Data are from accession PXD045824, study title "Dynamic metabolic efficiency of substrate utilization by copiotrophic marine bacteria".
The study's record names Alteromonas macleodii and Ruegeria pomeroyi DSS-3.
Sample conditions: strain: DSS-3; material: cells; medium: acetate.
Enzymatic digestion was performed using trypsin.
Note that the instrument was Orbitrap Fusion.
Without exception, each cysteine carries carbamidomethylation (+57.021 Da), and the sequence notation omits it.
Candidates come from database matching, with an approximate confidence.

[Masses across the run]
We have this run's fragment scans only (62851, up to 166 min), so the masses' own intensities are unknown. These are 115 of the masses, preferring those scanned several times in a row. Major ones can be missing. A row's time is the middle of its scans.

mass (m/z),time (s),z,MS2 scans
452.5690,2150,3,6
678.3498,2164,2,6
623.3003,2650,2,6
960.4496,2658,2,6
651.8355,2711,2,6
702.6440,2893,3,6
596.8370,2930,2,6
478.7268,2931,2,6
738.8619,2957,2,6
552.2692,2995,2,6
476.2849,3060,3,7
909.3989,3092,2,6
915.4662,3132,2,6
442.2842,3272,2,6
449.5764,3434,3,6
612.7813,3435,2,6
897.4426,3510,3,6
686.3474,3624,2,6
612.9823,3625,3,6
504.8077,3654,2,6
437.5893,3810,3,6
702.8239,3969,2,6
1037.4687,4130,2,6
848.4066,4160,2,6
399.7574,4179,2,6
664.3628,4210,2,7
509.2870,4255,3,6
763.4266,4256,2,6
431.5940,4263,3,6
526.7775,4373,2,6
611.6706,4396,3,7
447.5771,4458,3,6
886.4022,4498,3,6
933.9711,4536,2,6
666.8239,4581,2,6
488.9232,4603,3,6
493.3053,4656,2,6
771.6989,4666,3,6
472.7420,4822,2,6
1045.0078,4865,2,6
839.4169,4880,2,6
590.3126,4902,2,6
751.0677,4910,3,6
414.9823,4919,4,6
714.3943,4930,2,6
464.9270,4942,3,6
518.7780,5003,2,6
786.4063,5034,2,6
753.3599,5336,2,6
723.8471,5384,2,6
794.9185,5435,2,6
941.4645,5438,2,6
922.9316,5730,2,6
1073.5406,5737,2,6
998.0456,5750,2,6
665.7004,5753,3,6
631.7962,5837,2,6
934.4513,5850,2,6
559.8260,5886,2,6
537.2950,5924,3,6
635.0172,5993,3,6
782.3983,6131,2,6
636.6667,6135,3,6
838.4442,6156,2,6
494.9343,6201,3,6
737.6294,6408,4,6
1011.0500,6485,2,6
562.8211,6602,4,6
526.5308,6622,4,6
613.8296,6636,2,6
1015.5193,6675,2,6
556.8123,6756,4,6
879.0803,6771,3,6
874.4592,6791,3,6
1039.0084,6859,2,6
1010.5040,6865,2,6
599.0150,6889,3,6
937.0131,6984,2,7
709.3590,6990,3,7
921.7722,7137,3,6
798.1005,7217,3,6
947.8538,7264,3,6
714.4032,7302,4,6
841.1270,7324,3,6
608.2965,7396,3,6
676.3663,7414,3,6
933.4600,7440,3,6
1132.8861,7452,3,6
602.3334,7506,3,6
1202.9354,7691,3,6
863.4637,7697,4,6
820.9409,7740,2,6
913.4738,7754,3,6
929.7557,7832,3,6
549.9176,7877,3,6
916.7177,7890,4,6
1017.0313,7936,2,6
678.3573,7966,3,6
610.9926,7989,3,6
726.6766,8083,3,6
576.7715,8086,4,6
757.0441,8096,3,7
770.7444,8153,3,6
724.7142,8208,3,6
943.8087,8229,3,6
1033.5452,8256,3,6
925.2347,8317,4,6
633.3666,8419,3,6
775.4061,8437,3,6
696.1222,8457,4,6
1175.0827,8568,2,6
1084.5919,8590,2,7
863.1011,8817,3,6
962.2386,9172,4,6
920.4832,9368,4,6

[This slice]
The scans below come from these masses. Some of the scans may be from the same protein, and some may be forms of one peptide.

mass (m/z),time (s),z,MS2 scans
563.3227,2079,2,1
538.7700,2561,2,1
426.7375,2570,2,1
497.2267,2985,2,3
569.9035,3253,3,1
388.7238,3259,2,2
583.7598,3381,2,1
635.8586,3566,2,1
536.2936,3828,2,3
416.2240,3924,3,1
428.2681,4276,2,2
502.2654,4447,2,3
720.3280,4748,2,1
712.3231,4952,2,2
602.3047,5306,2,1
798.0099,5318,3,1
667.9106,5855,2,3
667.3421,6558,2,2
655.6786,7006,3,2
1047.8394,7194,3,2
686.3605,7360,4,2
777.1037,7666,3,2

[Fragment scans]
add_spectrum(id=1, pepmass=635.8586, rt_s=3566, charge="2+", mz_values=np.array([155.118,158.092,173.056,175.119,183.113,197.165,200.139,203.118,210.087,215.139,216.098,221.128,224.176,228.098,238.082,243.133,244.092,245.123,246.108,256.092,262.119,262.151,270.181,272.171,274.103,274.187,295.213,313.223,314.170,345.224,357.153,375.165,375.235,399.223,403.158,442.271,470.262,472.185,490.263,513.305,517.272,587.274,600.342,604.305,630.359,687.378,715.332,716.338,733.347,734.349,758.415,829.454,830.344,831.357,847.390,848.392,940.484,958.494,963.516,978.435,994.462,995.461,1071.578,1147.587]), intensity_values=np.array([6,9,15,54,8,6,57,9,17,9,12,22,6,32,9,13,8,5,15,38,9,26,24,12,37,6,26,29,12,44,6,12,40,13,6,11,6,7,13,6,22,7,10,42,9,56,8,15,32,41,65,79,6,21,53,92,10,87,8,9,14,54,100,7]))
Candidate: AKLEAAGLGDAVR
Certainty: secure
Other candidates: none in contention
Interpreted peaks: y_1 (175.119) | y_2 (274.187) | y_3 (345.224) | y_5 (517.272) | y_6 (630.359) | y_7 (687.378) | y_8 (758.415) | y_9 (829.454) | y_10 (958.494) | y_11 (1071.578) | y_12++ (600.342) | b_2 (200.139) | b_3 (313.223) | b_4 (442.271) | b_5 (513.305) | y_1-NH3 (158.092) | y_10-H2O (940.484) | b_2-NH3 (183.113) | b_3-H2O (295.213) | b_11-H2O++ (490.263) | internal LE-CO (215.139) | internal LE (243.133) | internal GDA (244.092) | internal LEA (314.170)
Another precursor seems to contribute: DGTFNENDLSR (2+), giving b_2 (173.056) | y_2 (262.151) | b_3 (274.103) | y_3 (375.235) | y_5 (604.305) | y_6 (733.347) | y_7 (847.390) | y_8 (994.462)

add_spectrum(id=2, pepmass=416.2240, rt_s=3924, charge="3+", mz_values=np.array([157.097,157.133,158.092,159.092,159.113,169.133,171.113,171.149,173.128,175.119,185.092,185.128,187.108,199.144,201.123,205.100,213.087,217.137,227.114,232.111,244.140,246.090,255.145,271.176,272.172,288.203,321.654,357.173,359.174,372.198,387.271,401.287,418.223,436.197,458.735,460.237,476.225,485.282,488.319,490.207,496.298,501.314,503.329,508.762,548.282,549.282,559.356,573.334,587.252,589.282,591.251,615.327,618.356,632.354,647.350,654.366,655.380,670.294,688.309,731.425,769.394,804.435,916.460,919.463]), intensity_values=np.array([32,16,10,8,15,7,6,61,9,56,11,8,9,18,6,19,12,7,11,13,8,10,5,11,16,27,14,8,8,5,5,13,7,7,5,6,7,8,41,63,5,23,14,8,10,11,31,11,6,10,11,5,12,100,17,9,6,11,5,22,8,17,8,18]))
Candidate: SRMDPTASILR
Certainty: secure
Other candidates: none in contention
Interpreted peaks: y_1 (175.119) | y_2 (288.203) | y_3 (401.287) | y_4 (488.319) | y_5 (559.356) | b_2 (244.140) | b_4 (490.207) | b_6 (688.309) | y_1-NH3 (158.092) | y_2-NH3 (271.176) | b_2-NH3 (227.114) | b_3-H2O (357.173) | b_6-H2O (670.294)
Another precursor seems to contribute: AASVFDSAHLAR (3+), giving y_4 (496.298) | y_6 (654.366) | y_7 (769.394) | y_8 (916.460)

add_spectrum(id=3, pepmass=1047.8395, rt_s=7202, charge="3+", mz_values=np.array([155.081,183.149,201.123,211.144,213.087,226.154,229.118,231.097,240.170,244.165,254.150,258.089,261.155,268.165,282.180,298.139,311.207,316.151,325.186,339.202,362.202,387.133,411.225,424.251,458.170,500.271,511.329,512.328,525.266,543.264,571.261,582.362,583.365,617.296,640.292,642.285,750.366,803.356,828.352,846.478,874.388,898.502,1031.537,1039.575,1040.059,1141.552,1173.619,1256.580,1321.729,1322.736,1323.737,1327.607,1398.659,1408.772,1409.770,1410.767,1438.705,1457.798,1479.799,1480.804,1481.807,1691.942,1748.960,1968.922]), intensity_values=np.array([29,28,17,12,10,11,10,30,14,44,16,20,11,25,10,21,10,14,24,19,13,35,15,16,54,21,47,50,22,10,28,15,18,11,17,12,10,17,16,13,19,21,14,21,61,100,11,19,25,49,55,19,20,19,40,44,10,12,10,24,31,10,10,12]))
Candidate: DLSLAYSPGVAVPCEAIAADPGLAYDYTNK
Certainty: secure
Other candidates: none in contention
Interpreted peaks: y_2 (261.155) | y_3 (362.202) | y_4 (525.266) | y_5 (640.292) | y_6 (803.356) | y_7 (874.388) | y_10 (1141.552) | y_11 (1256.580) | y_12 (1327.607) | y_13 (1398.659) | b_2 (229.118) | b_3 (316.151) | b_5 (500.271) | b_7 (750.366) | b_12 (1173.619) | b_3-H2O (298.139) | b_4-H2O (411.225) | a_2 (201.123) | internal PGV (254.150) | internal AVP (268.165) | internal PGVA (325.186) | internal PGLA (339.202) | internal PCE (387.133) | internal PCEA (458.170) | internal PGLAYD (617.296)

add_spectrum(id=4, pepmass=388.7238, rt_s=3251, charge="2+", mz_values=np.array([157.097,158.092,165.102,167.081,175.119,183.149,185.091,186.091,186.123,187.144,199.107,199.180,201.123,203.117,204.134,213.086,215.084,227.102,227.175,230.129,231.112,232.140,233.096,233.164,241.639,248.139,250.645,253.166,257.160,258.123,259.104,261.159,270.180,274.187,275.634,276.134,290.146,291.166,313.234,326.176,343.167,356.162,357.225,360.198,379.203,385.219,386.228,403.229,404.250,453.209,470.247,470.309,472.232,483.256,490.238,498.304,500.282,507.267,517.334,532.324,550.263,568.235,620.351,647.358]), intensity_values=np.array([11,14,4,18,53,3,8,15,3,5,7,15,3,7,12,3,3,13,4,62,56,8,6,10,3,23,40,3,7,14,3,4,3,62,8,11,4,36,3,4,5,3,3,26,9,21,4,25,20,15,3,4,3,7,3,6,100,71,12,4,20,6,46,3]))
Candidate: GVIFQGR
Certainty: secure
Other candidates: none in contention
Interpreted peaks: y_1 (175.119) | y_2 (232.140) | y_3 (360.198) | y_4 (507.267) | y_5 (620.351) | b_2 (157.097) | b_3 (270.180) | y_1-NH3 (158.092) | y_4-NH3 (490.238)

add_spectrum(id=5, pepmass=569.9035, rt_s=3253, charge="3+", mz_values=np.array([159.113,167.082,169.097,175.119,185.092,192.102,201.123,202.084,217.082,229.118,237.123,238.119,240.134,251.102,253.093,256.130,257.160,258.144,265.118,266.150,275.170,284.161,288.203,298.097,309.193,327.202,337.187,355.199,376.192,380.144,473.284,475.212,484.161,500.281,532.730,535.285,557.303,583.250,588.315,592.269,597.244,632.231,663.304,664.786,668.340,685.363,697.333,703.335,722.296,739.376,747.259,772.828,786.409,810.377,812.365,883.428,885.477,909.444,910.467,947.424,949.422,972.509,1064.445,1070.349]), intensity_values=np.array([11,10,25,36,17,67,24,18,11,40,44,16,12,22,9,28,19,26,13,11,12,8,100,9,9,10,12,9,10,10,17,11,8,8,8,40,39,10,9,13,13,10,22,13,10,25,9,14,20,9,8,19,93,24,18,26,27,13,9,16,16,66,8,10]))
Candidate: YTDYTDHDYCVQK
Certainty: secure
Other candidates: none in contention
Interpreted peaks: y_2 (275.170) | y_5 (697.333) | y_6 (812.365) | y_7 (949.422) | y_7++ (475.212) | y_8 (1064.445) | y_8++ (532.730) | y_9++ (583.250) | y_10++ (664.786) | y_11++ (722.296) | y_12++ (772.828) | b_2 (265.118) | b_3 (380.144) | y_2-H2O (257.160) | y_2-NH3 (258.144) | a_2 (237.123)
Another precursor seems to contribute: APSVTQGPDLR (2+), giving b_2 (169.097) | y_1 (175.119) | b_3 (256.130) | y_2 (288.203) | b_4 (355.199) | y_4 (500.281) | y_5 (557.303) | y_6 (685.363) | y_7 (786.409) | y_8 (885.477) | y_9 (972.509)

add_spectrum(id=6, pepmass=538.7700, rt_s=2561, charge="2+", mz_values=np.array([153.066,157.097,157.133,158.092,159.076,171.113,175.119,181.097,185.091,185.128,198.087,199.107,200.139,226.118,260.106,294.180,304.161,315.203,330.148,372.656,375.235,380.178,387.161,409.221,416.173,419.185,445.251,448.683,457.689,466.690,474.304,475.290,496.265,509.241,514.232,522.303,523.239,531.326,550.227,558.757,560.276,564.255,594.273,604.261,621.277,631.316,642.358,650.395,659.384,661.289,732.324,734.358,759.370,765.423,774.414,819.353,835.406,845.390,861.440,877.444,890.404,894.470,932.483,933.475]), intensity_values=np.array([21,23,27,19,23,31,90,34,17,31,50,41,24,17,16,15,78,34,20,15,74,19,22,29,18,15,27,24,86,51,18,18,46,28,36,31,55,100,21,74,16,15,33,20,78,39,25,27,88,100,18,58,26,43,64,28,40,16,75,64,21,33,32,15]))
Candidate: GSASDQGVSLR
Certainty: secure
Other candidates: none in contention
Interpreted peaks: y_1 (175.119) | y_3 (375.235) | y_4 (474.304) | y_5 (531.326) | y_6 (659.384) | y_7 (774.414) | y_8 (861.440) | y_9 (932.483) | y_1-NH3 (158.092) | y_6-NH3 (642.358) | b_3-H2O (198.087)
Another precursor seems to contribute: IAMQADAQAR (2+), giving b_2 (185.128) | y_4 (445.251) | y_5 (560.276) | y_6 (631.316) | y_7 (759.370)

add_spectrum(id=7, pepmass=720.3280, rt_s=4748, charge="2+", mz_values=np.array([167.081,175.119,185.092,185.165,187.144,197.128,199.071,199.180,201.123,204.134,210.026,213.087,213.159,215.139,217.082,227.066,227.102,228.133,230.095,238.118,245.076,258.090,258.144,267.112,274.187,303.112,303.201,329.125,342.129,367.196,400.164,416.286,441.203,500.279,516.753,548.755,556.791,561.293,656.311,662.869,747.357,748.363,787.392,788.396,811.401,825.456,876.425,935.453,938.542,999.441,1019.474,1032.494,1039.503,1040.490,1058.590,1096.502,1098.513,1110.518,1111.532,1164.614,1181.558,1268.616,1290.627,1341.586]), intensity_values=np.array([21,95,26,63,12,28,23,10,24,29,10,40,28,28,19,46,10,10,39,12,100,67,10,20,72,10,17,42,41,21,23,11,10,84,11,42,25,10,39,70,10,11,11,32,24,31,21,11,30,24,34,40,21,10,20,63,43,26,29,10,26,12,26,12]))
Candidate: EDVPDEVAM(ox)AYGK
Certainty: probable
Other candidates: none in contention
Interpreted peaks: y_2 (204.134) | y_3 (367.196) | y_6 (656.311) | y_9 (999.441) | y_10 (1096.502) | y_10++ (548.755) | b_2 (245.076) | b_4 (441.203) | y_9-CH4SO (935.453) | y_10-CH4SO (1032.494) | y_10-CH4SO++ (516.753) | b_2-H2O (227.066) | a_2 (217.082) | internal PDE (342.129)

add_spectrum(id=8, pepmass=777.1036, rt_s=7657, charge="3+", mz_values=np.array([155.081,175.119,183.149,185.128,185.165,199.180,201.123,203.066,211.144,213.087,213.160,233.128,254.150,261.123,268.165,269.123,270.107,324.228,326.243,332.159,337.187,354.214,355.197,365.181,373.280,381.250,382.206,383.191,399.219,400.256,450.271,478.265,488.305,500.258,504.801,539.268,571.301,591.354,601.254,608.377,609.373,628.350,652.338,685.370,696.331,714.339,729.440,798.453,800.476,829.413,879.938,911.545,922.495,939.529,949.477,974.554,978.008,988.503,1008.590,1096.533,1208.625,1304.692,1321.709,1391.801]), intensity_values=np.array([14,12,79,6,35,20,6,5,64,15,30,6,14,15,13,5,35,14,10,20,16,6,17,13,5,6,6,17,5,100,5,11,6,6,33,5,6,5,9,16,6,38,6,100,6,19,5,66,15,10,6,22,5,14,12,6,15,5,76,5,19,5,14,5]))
Candidate: IINGPIPYAPDGLPLIGPMPGVK
Certainty: probable
Other candidates: none in contention
Interpreted peaks: y_4 (400.256) | y_6 (628.350) | y_7 (685.370) | y_8 (798.453) | y_9 (911.545) | y_10 (1008.590) | y_10++ (504.801) | b_6 (608.377) | b_9 (939.529) | b_12 (1208.625) | b_13 (1321.709) | b_5-NH3 (478.265) | b_6-NH3 (591.354) | b_9-NH3 (922.495) | b_13-NH3 (1304.692) | a_2 (199.180) | internal GP (155.081) | internal PI-CO (183.149) | internal PI (211.144) | internal PD (213.087) | internal PY-CO (233.128) | internal PGV (254.150) | internal PY (261.123) | internal GPI (268.165) | internal NGP (269.123) | internal PDG (270.107) | internal LPL (324.228) | internal PYA (332.159) | internal GLPL (381.250) | internal INGP (382.206) | internal PDGL (383.191)

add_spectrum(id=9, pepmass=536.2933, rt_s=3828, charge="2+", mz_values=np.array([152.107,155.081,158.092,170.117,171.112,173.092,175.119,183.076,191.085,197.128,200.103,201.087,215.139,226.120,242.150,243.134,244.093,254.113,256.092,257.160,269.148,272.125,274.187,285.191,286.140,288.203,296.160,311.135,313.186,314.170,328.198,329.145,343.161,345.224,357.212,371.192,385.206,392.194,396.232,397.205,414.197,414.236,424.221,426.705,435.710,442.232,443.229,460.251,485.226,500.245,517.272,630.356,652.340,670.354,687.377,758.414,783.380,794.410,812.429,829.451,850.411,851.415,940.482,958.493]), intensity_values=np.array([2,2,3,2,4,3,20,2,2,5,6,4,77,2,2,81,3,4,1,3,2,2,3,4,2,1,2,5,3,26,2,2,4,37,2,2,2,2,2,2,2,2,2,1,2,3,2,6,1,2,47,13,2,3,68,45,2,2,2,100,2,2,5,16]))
Compared with scan 1, the neutral mass is about 199.13 Da lighter. Recurring here: scan 1's y_2, y_3, y_5, y_6, y_7, y_8, y_9 and y_10. Moved by the same mass: that scan's b_4 to 243.134 (b_2 here), b_5 to 314.170 (b_3 here).
Candidate: LEAAGLGDAVR
Certainty: secure
Other candidates: none in contention
Interpreted peaks: y_1 (175.119) | y_2 (274.187) | y_3 (345.224) | y_4 (460.251) | y_5 (517.272) | y_6 (630.356) | y_7 (687.377) | y_8 (758.414) | y_9 (829.451) | y_10 (958.493) | b_2 (243.134) | b_3 (314.170) | b_4 (385.206) | b_5 (442.232) | y_1-NH3 (158.092) | y_2-NH3 (257.160) | y_3-NH3 (328.198) | y_4-NH3 (443.229) | y_5-NH3 (500.245) | y_7-NH3 (670.354) | y_9-NH3 (812.429) | y_10-H2O (940.482) | b_3-H2O (296.160) | b_5-H2O (424.221) | a_2 (215.139) | a_4 (357.212) | a_5 (414.236) | internal GL (171.112) | internal EA-CO (173.092) | internal EA-H2O (183.076) | internal AAG (200.103) | internal EA (201.087) | internal AGL (242.150) | internal GDA (244.093) | internal EAA-H2O (254.113) | internal EAA (272.125) | internal LGD (286.140) | internal AAGL (313.186) | internal EAAG (329.145) | internal GLGD (343.161)

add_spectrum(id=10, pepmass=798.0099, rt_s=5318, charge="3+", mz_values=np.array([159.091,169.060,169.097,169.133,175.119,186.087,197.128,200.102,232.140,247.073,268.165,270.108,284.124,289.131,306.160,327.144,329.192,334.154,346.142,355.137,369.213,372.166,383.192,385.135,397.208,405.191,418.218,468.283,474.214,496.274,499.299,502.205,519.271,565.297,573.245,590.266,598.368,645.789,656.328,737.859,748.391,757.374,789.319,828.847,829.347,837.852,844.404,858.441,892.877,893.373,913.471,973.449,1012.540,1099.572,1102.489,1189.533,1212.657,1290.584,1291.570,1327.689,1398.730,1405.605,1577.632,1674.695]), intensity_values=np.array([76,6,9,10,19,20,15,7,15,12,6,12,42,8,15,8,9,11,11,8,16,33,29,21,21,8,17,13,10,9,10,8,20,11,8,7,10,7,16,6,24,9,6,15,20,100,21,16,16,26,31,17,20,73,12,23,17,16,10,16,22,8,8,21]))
Candidate: ANWFAQPGDDTSEESTHTWGR
Certainty: secure
Other candidates: none in contention
Interpreted peaks: y_1 (175.119) | y_2 (232.140) | y_3 (418.218) | y_4 (519.271) | y_5 (656.328) | y_6 (757.374) | y_7 (844.404) | y_8 (973.449) | y_9 (1102.489) | y_10 (1189.533) | y_11 (1290.584) | y_11++ (645.789) | y_12 (1405.605) | y_14 (1577.632) | y_14++ (789.319) | y_15 (1674.695) | y_15++ (837.852) | b_2 (186.087) | b_3 (372.166) | b_5 (590.266) | y_15-H2O++ (828.847) | y_15-NH3++ (829.347) | y_16-H2O++ (892.877) | y_16-NH3++ (893.373) | b_2-NH3 (169.060) | b_3-NH3 (355.137) | b_4-NH3 (502.205) | b_5-NH3 (573.245) | internal AQ (200.102) | internal PGD (270.108) | internal WF-CO (306.160) | internal WF (334.154) | internal PGDD (385.135) | internal WFA (405.191) | imm. W (159.091)
Another precursor seems to contribute: VPADISVDAEVGIGPR (2+), giving b_2 (197.128) | b_3 (268.165) | y_3 (329.192) | b_4 (383.192) | b_5 (496.274) | y_5 (499.299) | y_6 (598.368) | y_9 (913.471) | y_10 (1012.540) | y_11 (1099.572) | y_12 (1212.657) | y_13 (1327.689)

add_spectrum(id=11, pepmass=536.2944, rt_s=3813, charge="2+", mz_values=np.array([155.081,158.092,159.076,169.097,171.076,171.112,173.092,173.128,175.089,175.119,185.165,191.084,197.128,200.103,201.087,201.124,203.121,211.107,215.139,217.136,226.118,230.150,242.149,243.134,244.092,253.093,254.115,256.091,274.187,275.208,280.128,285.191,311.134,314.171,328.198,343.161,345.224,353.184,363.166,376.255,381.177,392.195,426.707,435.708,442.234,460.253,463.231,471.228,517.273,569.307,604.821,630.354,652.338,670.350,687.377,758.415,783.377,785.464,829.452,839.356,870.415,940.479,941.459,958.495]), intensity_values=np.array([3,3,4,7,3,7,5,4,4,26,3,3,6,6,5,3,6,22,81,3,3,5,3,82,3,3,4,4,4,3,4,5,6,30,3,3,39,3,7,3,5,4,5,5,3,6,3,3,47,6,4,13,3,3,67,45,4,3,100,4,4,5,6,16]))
The same precursor as scan 9 and at about the same time. The peaks in common include scan 9's y_3, y_4, y_5, y_6, y_7, y_8, y_9 and y_10.
Candidate: LEAAGLGDAVR
Certainty: secure
Other candidates: none in contention
Interpreted peaks: y_1 (175.119) | y_2 (274.187) | y_3 (345.224) | y_4 (460.253) | y_5 (517.273) | y_6 (630.354) | y_7 (687.377) | y_8 (758.415) | y_9 (829.452) | y_10 (958.495) | b_2 (243.134) | b_3 (314.171) | b_5 (442.234) | y_1-NH3 (158.092) | y_3-NH3 (328.198) | y_7-NH3 (670.350) | y_10-H2O (940.479) | y_10-NH3 (941.459) | a_2 (215.139) | internal GL (171.112) | internal EA-CO (173.092) | internal AAG (200.103) | internal EA (201.087) | internal AGL (242.149) | internal GDA (244.092) | internal GLGD (343.161)

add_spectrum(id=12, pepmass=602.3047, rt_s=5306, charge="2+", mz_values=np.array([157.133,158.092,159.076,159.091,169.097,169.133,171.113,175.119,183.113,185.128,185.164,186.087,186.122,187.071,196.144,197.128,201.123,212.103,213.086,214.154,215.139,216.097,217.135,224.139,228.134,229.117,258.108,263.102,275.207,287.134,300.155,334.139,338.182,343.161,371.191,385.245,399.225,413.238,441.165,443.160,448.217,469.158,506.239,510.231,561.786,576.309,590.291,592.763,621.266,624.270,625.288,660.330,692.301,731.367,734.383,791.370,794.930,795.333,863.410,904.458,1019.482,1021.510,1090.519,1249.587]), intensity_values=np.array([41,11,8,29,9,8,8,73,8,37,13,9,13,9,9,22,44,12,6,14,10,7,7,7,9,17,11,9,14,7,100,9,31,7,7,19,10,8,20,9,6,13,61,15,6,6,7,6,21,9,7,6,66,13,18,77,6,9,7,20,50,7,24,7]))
Candidate: IADIVADAMER
Certainty: secure
Other candidates: none in contention
Interpreted peaks: y_1 (175.119) | y_4 (506.239) | y_5 (621.266) | y_6 (692.301) | y_7 (791.370) | y_8 (904.458) | y_9 (1019.482) | y_10 (1090.519) | b_2 (185.128) | b_3 (300.155) | b_4 (413.238) | y_1-NH3 (158.092) | y_2-NH3 (287.134) | a_2 (157.133) | a_4 (385.245) | internal AD-CO (159.076) | internal VA (171.113) | internal AD (187.071) | internal DI-CO (201.123) | internal DI (229.117) | internal ADA (258.108) | internal ADIV (399.225)

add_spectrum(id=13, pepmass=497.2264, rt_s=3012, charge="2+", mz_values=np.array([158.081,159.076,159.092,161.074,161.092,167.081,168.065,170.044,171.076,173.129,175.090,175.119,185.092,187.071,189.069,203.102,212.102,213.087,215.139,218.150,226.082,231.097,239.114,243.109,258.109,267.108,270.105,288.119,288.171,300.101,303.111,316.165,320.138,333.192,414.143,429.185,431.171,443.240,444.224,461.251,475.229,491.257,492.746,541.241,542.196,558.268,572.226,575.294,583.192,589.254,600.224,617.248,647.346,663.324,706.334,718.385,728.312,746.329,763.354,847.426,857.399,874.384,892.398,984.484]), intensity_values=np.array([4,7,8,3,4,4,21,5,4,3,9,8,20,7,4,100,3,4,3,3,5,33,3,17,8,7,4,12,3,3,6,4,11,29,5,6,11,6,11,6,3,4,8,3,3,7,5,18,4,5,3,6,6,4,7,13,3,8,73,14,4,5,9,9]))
Candidate: TEGMNQWK
Certainty: secure
Other candidates: none in contention
Interpreted peaks: y_2 (333.192) | y_3 (461.251) | y_4 (575.294) | y_5 (706.334) | y_6 (763.354) | y_7 (892.398) | b_2 (231.097) | b_3 (288.119) | y_2-NH3 (316.165) | y_3-H2O (443.240) | y_3-NH3 (444.224) | y_4-NH3 (558.268) | y_6-NH3 (746.329) | y_7-H2O (874.384) | b_2-H2O (213.087) | a_2 (203.102) | internal EG-CO (159.076) | internal GM-CO (161.074) | internal EG (187.071) | internal GM (189.069) | internal NQ (243.109) | internal GMN (303.111) | internal NQW (429.185) | internal GMNQ (431.171) | imm. W (159.092)
Another precursor seems to contribute: MADAIHEAGVQTSR (3+), giving y_1 (175.119) | y_4 (491.257) | y_6 (647.346) | y_7 (718.385) | y_8 (847.426) | y_9 (984.484)

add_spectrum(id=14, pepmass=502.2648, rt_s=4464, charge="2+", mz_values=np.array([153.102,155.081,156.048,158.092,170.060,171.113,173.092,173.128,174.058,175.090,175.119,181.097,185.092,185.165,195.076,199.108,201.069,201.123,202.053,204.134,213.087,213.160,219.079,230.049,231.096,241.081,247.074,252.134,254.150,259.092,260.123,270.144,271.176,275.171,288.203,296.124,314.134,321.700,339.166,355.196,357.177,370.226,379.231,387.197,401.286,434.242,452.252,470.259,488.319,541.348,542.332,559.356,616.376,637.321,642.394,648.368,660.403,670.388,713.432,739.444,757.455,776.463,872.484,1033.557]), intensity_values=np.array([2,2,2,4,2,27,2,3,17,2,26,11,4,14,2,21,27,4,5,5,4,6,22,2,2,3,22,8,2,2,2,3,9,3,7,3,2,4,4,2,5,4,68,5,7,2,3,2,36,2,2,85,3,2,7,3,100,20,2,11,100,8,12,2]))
Relative to scan 2, this peptide measures about 243.14 Da lighter. The peaks in common include that scan's y_1, y_2, y_3, y_4 and y_5. Shifted by that mass: scan 2's b_4 to 247.074 (b_2 here).
Candidate: MDPTASILR
Certainty: secure
Other candidates: none in contention
Interpreted peaks: y_1 (175.119) | y_2 (288.203) | y_3 (401.286) | y_4 (488.319) | y_5 (559.356) | y_6 (660.403) | y_7 (757.455) | y_7++ (379.231) | y_8 (872.484) | b_2 (247.074) | y_1-NH3 (158.092) | y_2-NH3 (271.176) | y_5-H2O (541.348) | y_5-NH3 (542.332) | y_6-H2O (642.394) | y_6-H2O++ (321.700) | y_7-H2O (739.444) | y_7-H2O++ (370.226) | a_2 (219.079) | internal TA-H2O (155.081) | internal PT-CO (171.113) | internal TA (173.092) | internal SI-CO (173.128) | internal PT-H2O (181.097) | internal DP-CO (185.092) | internal PT (199.108) | internal SI (201.123) | internal DP (213.087) | internal PTA-H2O (252.134) | internal TAS (260.123) | internal PTA (270.144) | internal DPT-H2O (296.124) | internal DPT (314.134) | internal PTAS (357.177) | internal PTASI (470.259)

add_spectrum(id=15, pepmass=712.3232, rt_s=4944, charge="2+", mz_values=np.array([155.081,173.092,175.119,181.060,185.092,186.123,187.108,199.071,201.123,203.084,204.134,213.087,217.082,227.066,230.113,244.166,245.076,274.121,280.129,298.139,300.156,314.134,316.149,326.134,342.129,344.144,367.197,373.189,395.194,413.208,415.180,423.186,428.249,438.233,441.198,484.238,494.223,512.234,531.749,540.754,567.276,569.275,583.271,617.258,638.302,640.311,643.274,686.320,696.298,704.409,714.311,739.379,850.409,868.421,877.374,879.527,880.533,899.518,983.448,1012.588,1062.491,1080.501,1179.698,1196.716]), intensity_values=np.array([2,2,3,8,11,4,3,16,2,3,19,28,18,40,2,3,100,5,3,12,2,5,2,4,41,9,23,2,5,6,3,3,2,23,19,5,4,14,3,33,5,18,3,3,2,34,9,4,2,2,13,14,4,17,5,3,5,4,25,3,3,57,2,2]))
Against scan 7, this peptide measures about 16.01 Da lighter. Shared peaks include that scan's b_2, b_4, y_2 and y_3. Shifted by that mass, divided by the ion's charge: that scan's y_6 to 640.311, y_9 to 983.448, y_10 to 1080.501, y_10++ to 540.754.
Candidate: EDVPDEVAMAYGK
Certainty: secure
Other candidates: none in contention
Interpreted peaks: y_2 (204.134) | y_3 (367.197) | y_4 (438.233) | y_5 (569.275) | y_6 (640.311) | y_7 (739.379) | y_8 (868.421) | y_9 (983.448) | y_10 (1080.501) | y_10++ (540.754) | b_2 (245.076) | b_3 (344.144) | b_4 (441.198) | y_2-H2O (186.123) | y_2-NH3 (187.108) | y_8-H2O (850.409) | y_10-H2O (1062.491) | y_10-H2O++ (531.749) | b_2-H2O (227.066) | b_3-H2O (326.134) | b_4-H2O (423.186) | a_2 (217.082) | a_3 (316.149) | internal PD-CO (185.092) | internal AM (203.084) | internal PD (213.087) | internal AMA (274.121) | internal EVA (300.156) | internal PDE (342.129) | internal VAMA (373.189) | internal DEVA (415.180) | internal PDEVA (512.234) | internal PDEVAM (643.274)

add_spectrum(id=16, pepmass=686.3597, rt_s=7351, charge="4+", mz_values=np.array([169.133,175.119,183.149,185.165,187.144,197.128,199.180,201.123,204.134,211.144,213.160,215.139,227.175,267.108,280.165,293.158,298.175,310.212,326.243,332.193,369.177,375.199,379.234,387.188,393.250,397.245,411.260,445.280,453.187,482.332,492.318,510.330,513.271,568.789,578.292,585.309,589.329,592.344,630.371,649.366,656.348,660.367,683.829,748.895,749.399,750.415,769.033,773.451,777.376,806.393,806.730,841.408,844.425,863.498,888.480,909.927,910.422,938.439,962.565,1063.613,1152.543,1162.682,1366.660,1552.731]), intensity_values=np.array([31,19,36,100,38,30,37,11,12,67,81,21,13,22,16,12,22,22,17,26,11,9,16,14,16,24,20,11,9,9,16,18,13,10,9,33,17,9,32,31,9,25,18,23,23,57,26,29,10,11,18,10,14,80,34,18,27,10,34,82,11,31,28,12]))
Candidate: IVLIGDTLVHEWPDEHDLATIAER
Certainty: secure
Other candidates: none in contention
Interpreted peaks: y_1 (175.119) | y_3 (375.199) | y_5 (589.329) | y_6 (660.367) | y_7 (773.451) | y_8 (888.480) | y_9++ (513.271) | y_12 (1366.660) | y_12++ (683.829) | y_13 (1552.731) | y_15++ (909.927) | y_20++ (1152.543) | y_21+++ (806.393) | b_2 (213.160) | b_3 (326.243) | y_10-H2O++ (568.789) | a_2 (185.165) | internal IGDT (387.188) | internal HEW (453.187) | y_21+++ iso1 (806.730) | y_15++ iso1 (910.422)
Another precursor seems to contribute: LPVTVITGFLGAGK (2+), giving y_2 (204.134) | b_2 (211.144) | b_3 (310.212) | y_4 (332.193) | b_4 (411.260) | y_5 (445.280) | b_5 (510.330) | y_6 (592.344) | y_7 (649.366) | y_8 (750.415) | y_9 (863.498) | y_10 (962.565) | y_11 (1063.613) | y_12 (1162.682)

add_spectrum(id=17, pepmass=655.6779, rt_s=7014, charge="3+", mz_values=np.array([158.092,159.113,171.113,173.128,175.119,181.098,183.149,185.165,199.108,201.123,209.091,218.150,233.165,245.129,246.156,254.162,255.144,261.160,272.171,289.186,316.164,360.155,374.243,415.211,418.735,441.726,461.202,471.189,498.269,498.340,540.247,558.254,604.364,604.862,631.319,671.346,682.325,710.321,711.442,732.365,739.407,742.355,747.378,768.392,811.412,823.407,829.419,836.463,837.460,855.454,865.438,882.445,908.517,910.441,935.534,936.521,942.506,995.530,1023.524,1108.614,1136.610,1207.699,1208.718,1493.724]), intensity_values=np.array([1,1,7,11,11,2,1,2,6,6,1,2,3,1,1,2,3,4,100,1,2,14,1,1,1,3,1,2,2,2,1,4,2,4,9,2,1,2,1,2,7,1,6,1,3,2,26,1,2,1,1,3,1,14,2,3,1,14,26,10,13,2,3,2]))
Candidate: SLAFGRDYIIPTPFDPR
Certainty: secure
Other candidates: none in contention
Interpreted peaks: y_1 (175.119) | y_2 (272.171) | y_5 (631.319) | y_5++ (316.164) | y_6 (732.365) | y_7 (829.419) | y_7++ (415.211) | y_8 (942.506) | b_2 (201.123) | b_7 (747.378) | b_8 (910.441) | b_9 (1023.524) | b_10 (1136.610) | y_1-NH3 (158.092) | y_2-H2O (254.162) | y_2-NH3 (255.144) | y_7-H2O (811.412) | a_2 (173.128) | a_8 (882.445) | a_9 (995.530) | a_10 (1108.614) | internal PT-CO (171.113) | internal PT-H2O (181.098) | internal PT (199.108) | internal PF (245.129) | internal PFD (360.155) | internal TPFD (461.202) | internal PTPFD (558.254)
Another precursor seems to contribute: SVIRPADPVLFLVPQDRPLVIAAK (4+), giving y_2 (218.150) | y_3 (289.186) | b_7 (739.407) | b_8 (836.463) | b_9 (935.534)

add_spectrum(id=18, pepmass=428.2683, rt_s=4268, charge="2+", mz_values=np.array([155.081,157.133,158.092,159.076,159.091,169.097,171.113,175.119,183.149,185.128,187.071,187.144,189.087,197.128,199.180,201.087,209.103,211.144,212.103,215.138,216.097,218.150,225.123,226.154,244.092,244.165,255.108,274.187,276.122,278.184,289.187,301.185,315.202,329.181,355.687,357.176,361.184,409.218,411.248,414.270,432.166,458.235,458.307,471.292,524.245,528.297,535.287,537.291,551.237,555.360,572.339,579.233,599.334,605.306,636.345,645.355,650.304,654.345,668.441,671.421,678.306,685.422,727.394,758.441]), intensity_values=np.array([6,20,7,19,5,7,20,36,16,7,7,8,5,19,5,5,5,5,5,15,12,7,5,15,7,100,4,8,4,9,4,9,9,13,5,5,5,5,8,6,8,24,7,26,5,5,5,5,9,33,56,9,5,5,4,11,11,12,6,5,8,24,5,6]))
Candidate: GLITGGLPK
Certainty: secure
Other candidates: none in contention
Interpreted peaks: y_2 (244.165) | y_4 (414.270) | y_5 (471.292) | y_6 (572.339) | y_7 (685.422) | b_2 (171.113) | y_2-H2O (226.154) | internal TGG (216.097) | internal ITGG (329.181)

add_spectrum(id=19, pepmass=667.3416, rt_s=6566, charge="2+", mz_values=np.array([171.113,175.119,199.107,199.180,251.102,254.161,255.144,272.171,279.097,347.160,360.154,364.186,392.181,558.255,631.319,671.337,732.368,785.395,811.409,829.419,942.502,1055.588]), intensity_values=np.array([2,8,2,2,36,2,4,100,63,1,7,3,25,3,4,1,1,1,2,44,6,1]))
Relative to scan 17, the neutral mass is about 631.34 Da lighter. Recurring here: that scan's y_1, y_2, y_5, y_6, y_7 and y_8. Moved by the same mass: that scan's b_8 to 279.097 (b_2 here), b_9 to 392.181 (b_3 here).
Candidate: DYIIPTPFDPR
Certainty: secure
Other candidates: none in contention
Interpreted peaks: y_1 (175.119) | y_2 (272.171) | y_5 (631.319) | y_6 (732.368) | y_7 (829.419) | y_8 (942.502) | y_9 (1055.588) | b_2 (279.097) | b_3 (392.181) | y_2-H2O (254.161) | y_2-NH3 (255.144) | y_7-H2O (811.409) | a_2 (251.102) | a_3 (364.186) | internal PT-CO (171.113) | internal PT (199.107) | internal PFD (360.154) | internal PTPFD (558.255)

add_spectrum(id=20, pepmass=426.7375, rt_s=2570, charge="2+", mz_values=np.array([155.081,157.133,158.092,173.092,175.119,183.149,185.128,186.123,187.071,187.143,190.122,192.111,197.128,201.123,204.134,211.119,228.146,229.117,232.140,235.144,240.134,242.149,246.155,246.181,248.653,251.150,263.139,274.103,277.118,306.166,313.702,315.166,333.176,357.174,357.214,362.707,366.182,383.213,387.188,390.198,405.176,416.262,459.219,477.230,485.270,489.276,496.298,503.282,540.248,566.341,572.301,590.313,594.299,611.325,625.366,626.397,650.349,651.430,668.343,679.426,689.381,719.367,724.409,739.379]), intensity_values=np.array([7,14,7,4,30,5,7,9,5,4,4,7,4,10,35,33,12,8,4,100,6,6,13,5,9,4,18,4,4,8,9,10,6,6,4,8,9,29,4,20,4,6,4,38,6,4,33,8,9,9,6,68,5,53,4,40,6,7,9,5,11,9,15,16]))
Candidate: GALDIHAR
Certainty: secure
Other candidates: none in contention
Interpreted peaks: y_1 (175.119) | y_2 (246.155) | y_3 (383.213) | y_4 (496.298) | y_4++ (248.653) | y_5 (611.325) | y_5++ (306.166) | y_6 (724.409) | y_6++ (362.707) | b_3 (242.149) | b_4 (357.174) | y_1-NH3 (158.092) | y_2-H2O (228.146) | y_5-NH3 (594.299)
Another precursor seems to contribute: YVLSGEGK (2+), giving y_2 (204.134) | b_2 (263.139) | y_3 (333.176) | y_4 (390.198) | y_5 (477.230) | y_6 (590.313) | y_7 (689.381)

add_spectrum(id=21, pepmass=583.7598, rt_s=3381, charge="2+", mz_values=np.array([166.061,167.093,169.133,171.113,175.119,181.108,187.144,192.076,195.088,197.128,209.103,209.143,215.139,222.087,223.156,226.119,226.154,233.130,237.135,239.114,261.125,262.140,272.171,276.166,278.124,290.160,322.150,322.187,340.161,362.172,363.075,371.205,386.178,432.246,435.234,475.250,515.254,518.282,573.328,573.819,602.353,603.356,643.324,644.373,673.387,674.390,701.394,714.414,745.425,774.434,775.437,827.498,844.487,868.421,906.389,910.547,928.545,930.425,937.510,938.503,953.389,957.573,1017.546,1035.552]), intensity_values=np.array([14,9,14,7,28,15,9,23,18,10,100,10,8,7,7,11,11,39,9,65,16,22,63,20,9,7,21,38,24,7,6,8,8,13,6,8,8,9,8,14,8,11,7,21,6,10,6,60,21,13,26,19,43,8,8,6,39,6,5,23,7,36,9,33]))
Candidate: M(ox)IFAEGDDPR
Certainty: probable
Other candidates: none in contention
Interpreted peaks: y_1 (175.119) | y_2 (272.171) | y_8 (906.389) | b_2 (261.125) | b_2-CH4SO (197.128) | a_2 (233.130)
Another precursor seems to contribute: AHIVTPSITAR (2+), giving b_2 (209.103) | b_3 (322.187) | y_6 (644.373) | y_7 (745.425) | y_8 (844.487) | y_9 (957.573)

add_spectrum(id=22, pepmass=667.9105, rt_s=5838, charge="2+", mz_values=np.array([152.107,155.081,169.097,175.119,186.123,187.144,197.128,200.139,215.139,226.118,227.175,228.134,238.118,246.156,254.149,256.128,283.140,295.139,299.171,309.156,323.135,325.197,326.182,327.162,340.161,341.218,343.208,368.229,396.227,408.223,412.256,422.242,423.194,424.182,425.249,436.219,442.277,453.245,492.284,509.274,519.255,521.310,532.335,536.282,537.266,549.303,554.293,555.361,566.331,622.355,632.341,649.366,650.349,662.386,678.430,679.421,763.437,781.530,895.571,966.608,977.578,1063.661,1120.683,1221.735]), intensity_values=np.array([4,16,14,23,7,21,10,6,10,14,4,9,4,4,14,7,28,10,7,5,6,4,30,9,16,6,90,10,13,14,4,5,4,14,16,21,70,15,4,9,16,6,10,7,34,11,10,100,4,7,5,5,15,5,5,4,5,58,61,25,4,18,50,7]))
Candidate: LTGPANILIVPAR
Certainty: secure
Other candidates: none in contention
Interpreted peaks: y_1 (175.119) | y_2 (246.156) | y_3 (343.208) | y_4 (442.277) | y_5 (555.361) | y_7 (781.530) | y_8 (895.571) | y_9 (966.608) | y_10 (1063.661) | y_10++ (532.335) | y_11 (1120.683) | y_12 (1221.735) | b_2 (215.139) | b_6 (554.293) | y_3-H2O (325.197) | y_3-NH3 (326.182) | y_4-NH3 (425.249) | b_2-H2O (197.128) | b_3-H2O (254.149) | b_5-H2O (422.242) | b_6-H2O (536.282) | b_6-NH3 (537.266) | b_7-H2O (649.366) | b_7-NH3 (650.349) | b_8-NH3 (763.437) | a_2 (187.144) | internal GP (155.081) | internal PA (169.097) | internal NI-CO (200.139) | internal GPA (226.118) | internal IL (227.175) | internal NI (228.134) | internal TGP-H2O (238.118) | internal TGP (256.128) | internal PAN (283.140) | internal ANI (299.171) | internal GPAN (340.161) | internal NIL (341.218) | internal PANI (396.227) | internal ANIL (412.256)

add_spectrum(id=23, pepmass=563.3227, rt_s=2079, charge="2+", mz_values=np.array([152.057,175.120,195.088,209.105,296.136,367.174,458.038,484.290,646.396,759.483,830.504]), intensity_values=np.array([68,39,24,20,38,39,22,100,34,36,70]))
Candidate: SAHAIKTELR
Certainty: secure
Other candidates: none in contention
Interpreted peaks: y_1 (175.120) | y_5 (646.396) | y_6 (759.483) | y_8++ (484.290) | b_3 (296.136) | b_4 (367.174) | internal AH (209.105)

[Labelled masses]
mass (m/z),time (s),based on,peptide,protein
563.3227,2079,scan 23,SAHAIKTELR,maeB
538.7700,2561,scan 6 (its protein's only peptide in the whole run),GSASDQGVSLR,RNase NYN domain-containing protein (Q5LW78) (rests on one peptide)
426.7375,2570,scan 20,GALDIHAR,maeB
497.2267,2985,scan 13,TEGMNQWK,maeB
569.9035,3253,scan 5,YTDYTDHDYCVQK,Aminomethyl transferase family protein (Q5LN12)
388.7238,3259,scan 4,GVIFQGR,maeB
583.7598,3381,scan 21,M(ox)IFAEGDDPR,maeB
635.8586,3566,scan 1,AKLEAAGLGDAVR,maeB
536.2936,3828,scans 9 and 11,LEAAGLGDAVR,maeB
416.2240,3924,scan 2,SRMDPTASILR,maeB
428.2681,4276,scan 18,GLITGGLPK,Aminomethyl transferase family protein (Q5LN12)
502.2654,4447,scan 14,MDPTASILR,maeB
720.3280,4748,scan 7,EDVPDEVAM(ox)AYGK,maeB
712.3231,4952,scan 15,EDVPDEVAMAYGK,maeB
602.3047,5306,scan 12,IADIVADAMER,Aminomethyl transferase family protein (Q5LN12)
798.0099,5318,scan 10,ANWFAQPGDDTSEESTHTWGR,Aminomethyl transferase family protein (Q5LN12)
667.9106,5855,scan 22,LTGPANILIVPAR,maeB
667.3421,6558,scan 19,DYIIPTPFDPR,maeB
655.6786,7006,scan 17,SLAFGRDYIIPTPFDPR,maeB
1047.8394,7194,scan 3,DLSLAYSPGVAVPCEAIAADPGLAYDYTNK,maeB
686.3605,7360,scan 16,IVLIGDTLVHEWPDEHDLATIAER,maeB
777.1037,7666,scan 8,IINGPIPYAPDGLPLIGPMPGVK,Aminomethyl transferase family protein (Q5LN12)

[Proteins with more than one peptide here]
- Scans 1, 2, 3, 4, 7, 9, 11, 13, 14, 15, 16, 17, 19, 20, 21, 22 and 23: 15 peptides of NADP-dependent malic enzyme (maeB, Q5LWG9). These scans cover residues 36-65, 225-249, 331-338, 358-387, 422-432, 445-454, 481-493, 590-613 and 685-697 of its 751 residues.
- Scans 5, 8, 10, 12 and 18: 5 peptides of Aminomethyl transferase family protein (SPO3400, Q5LN12). These scans cover residues 309-319, 331-353, 396-408, 457-477 and 520-528 of its 815 residues.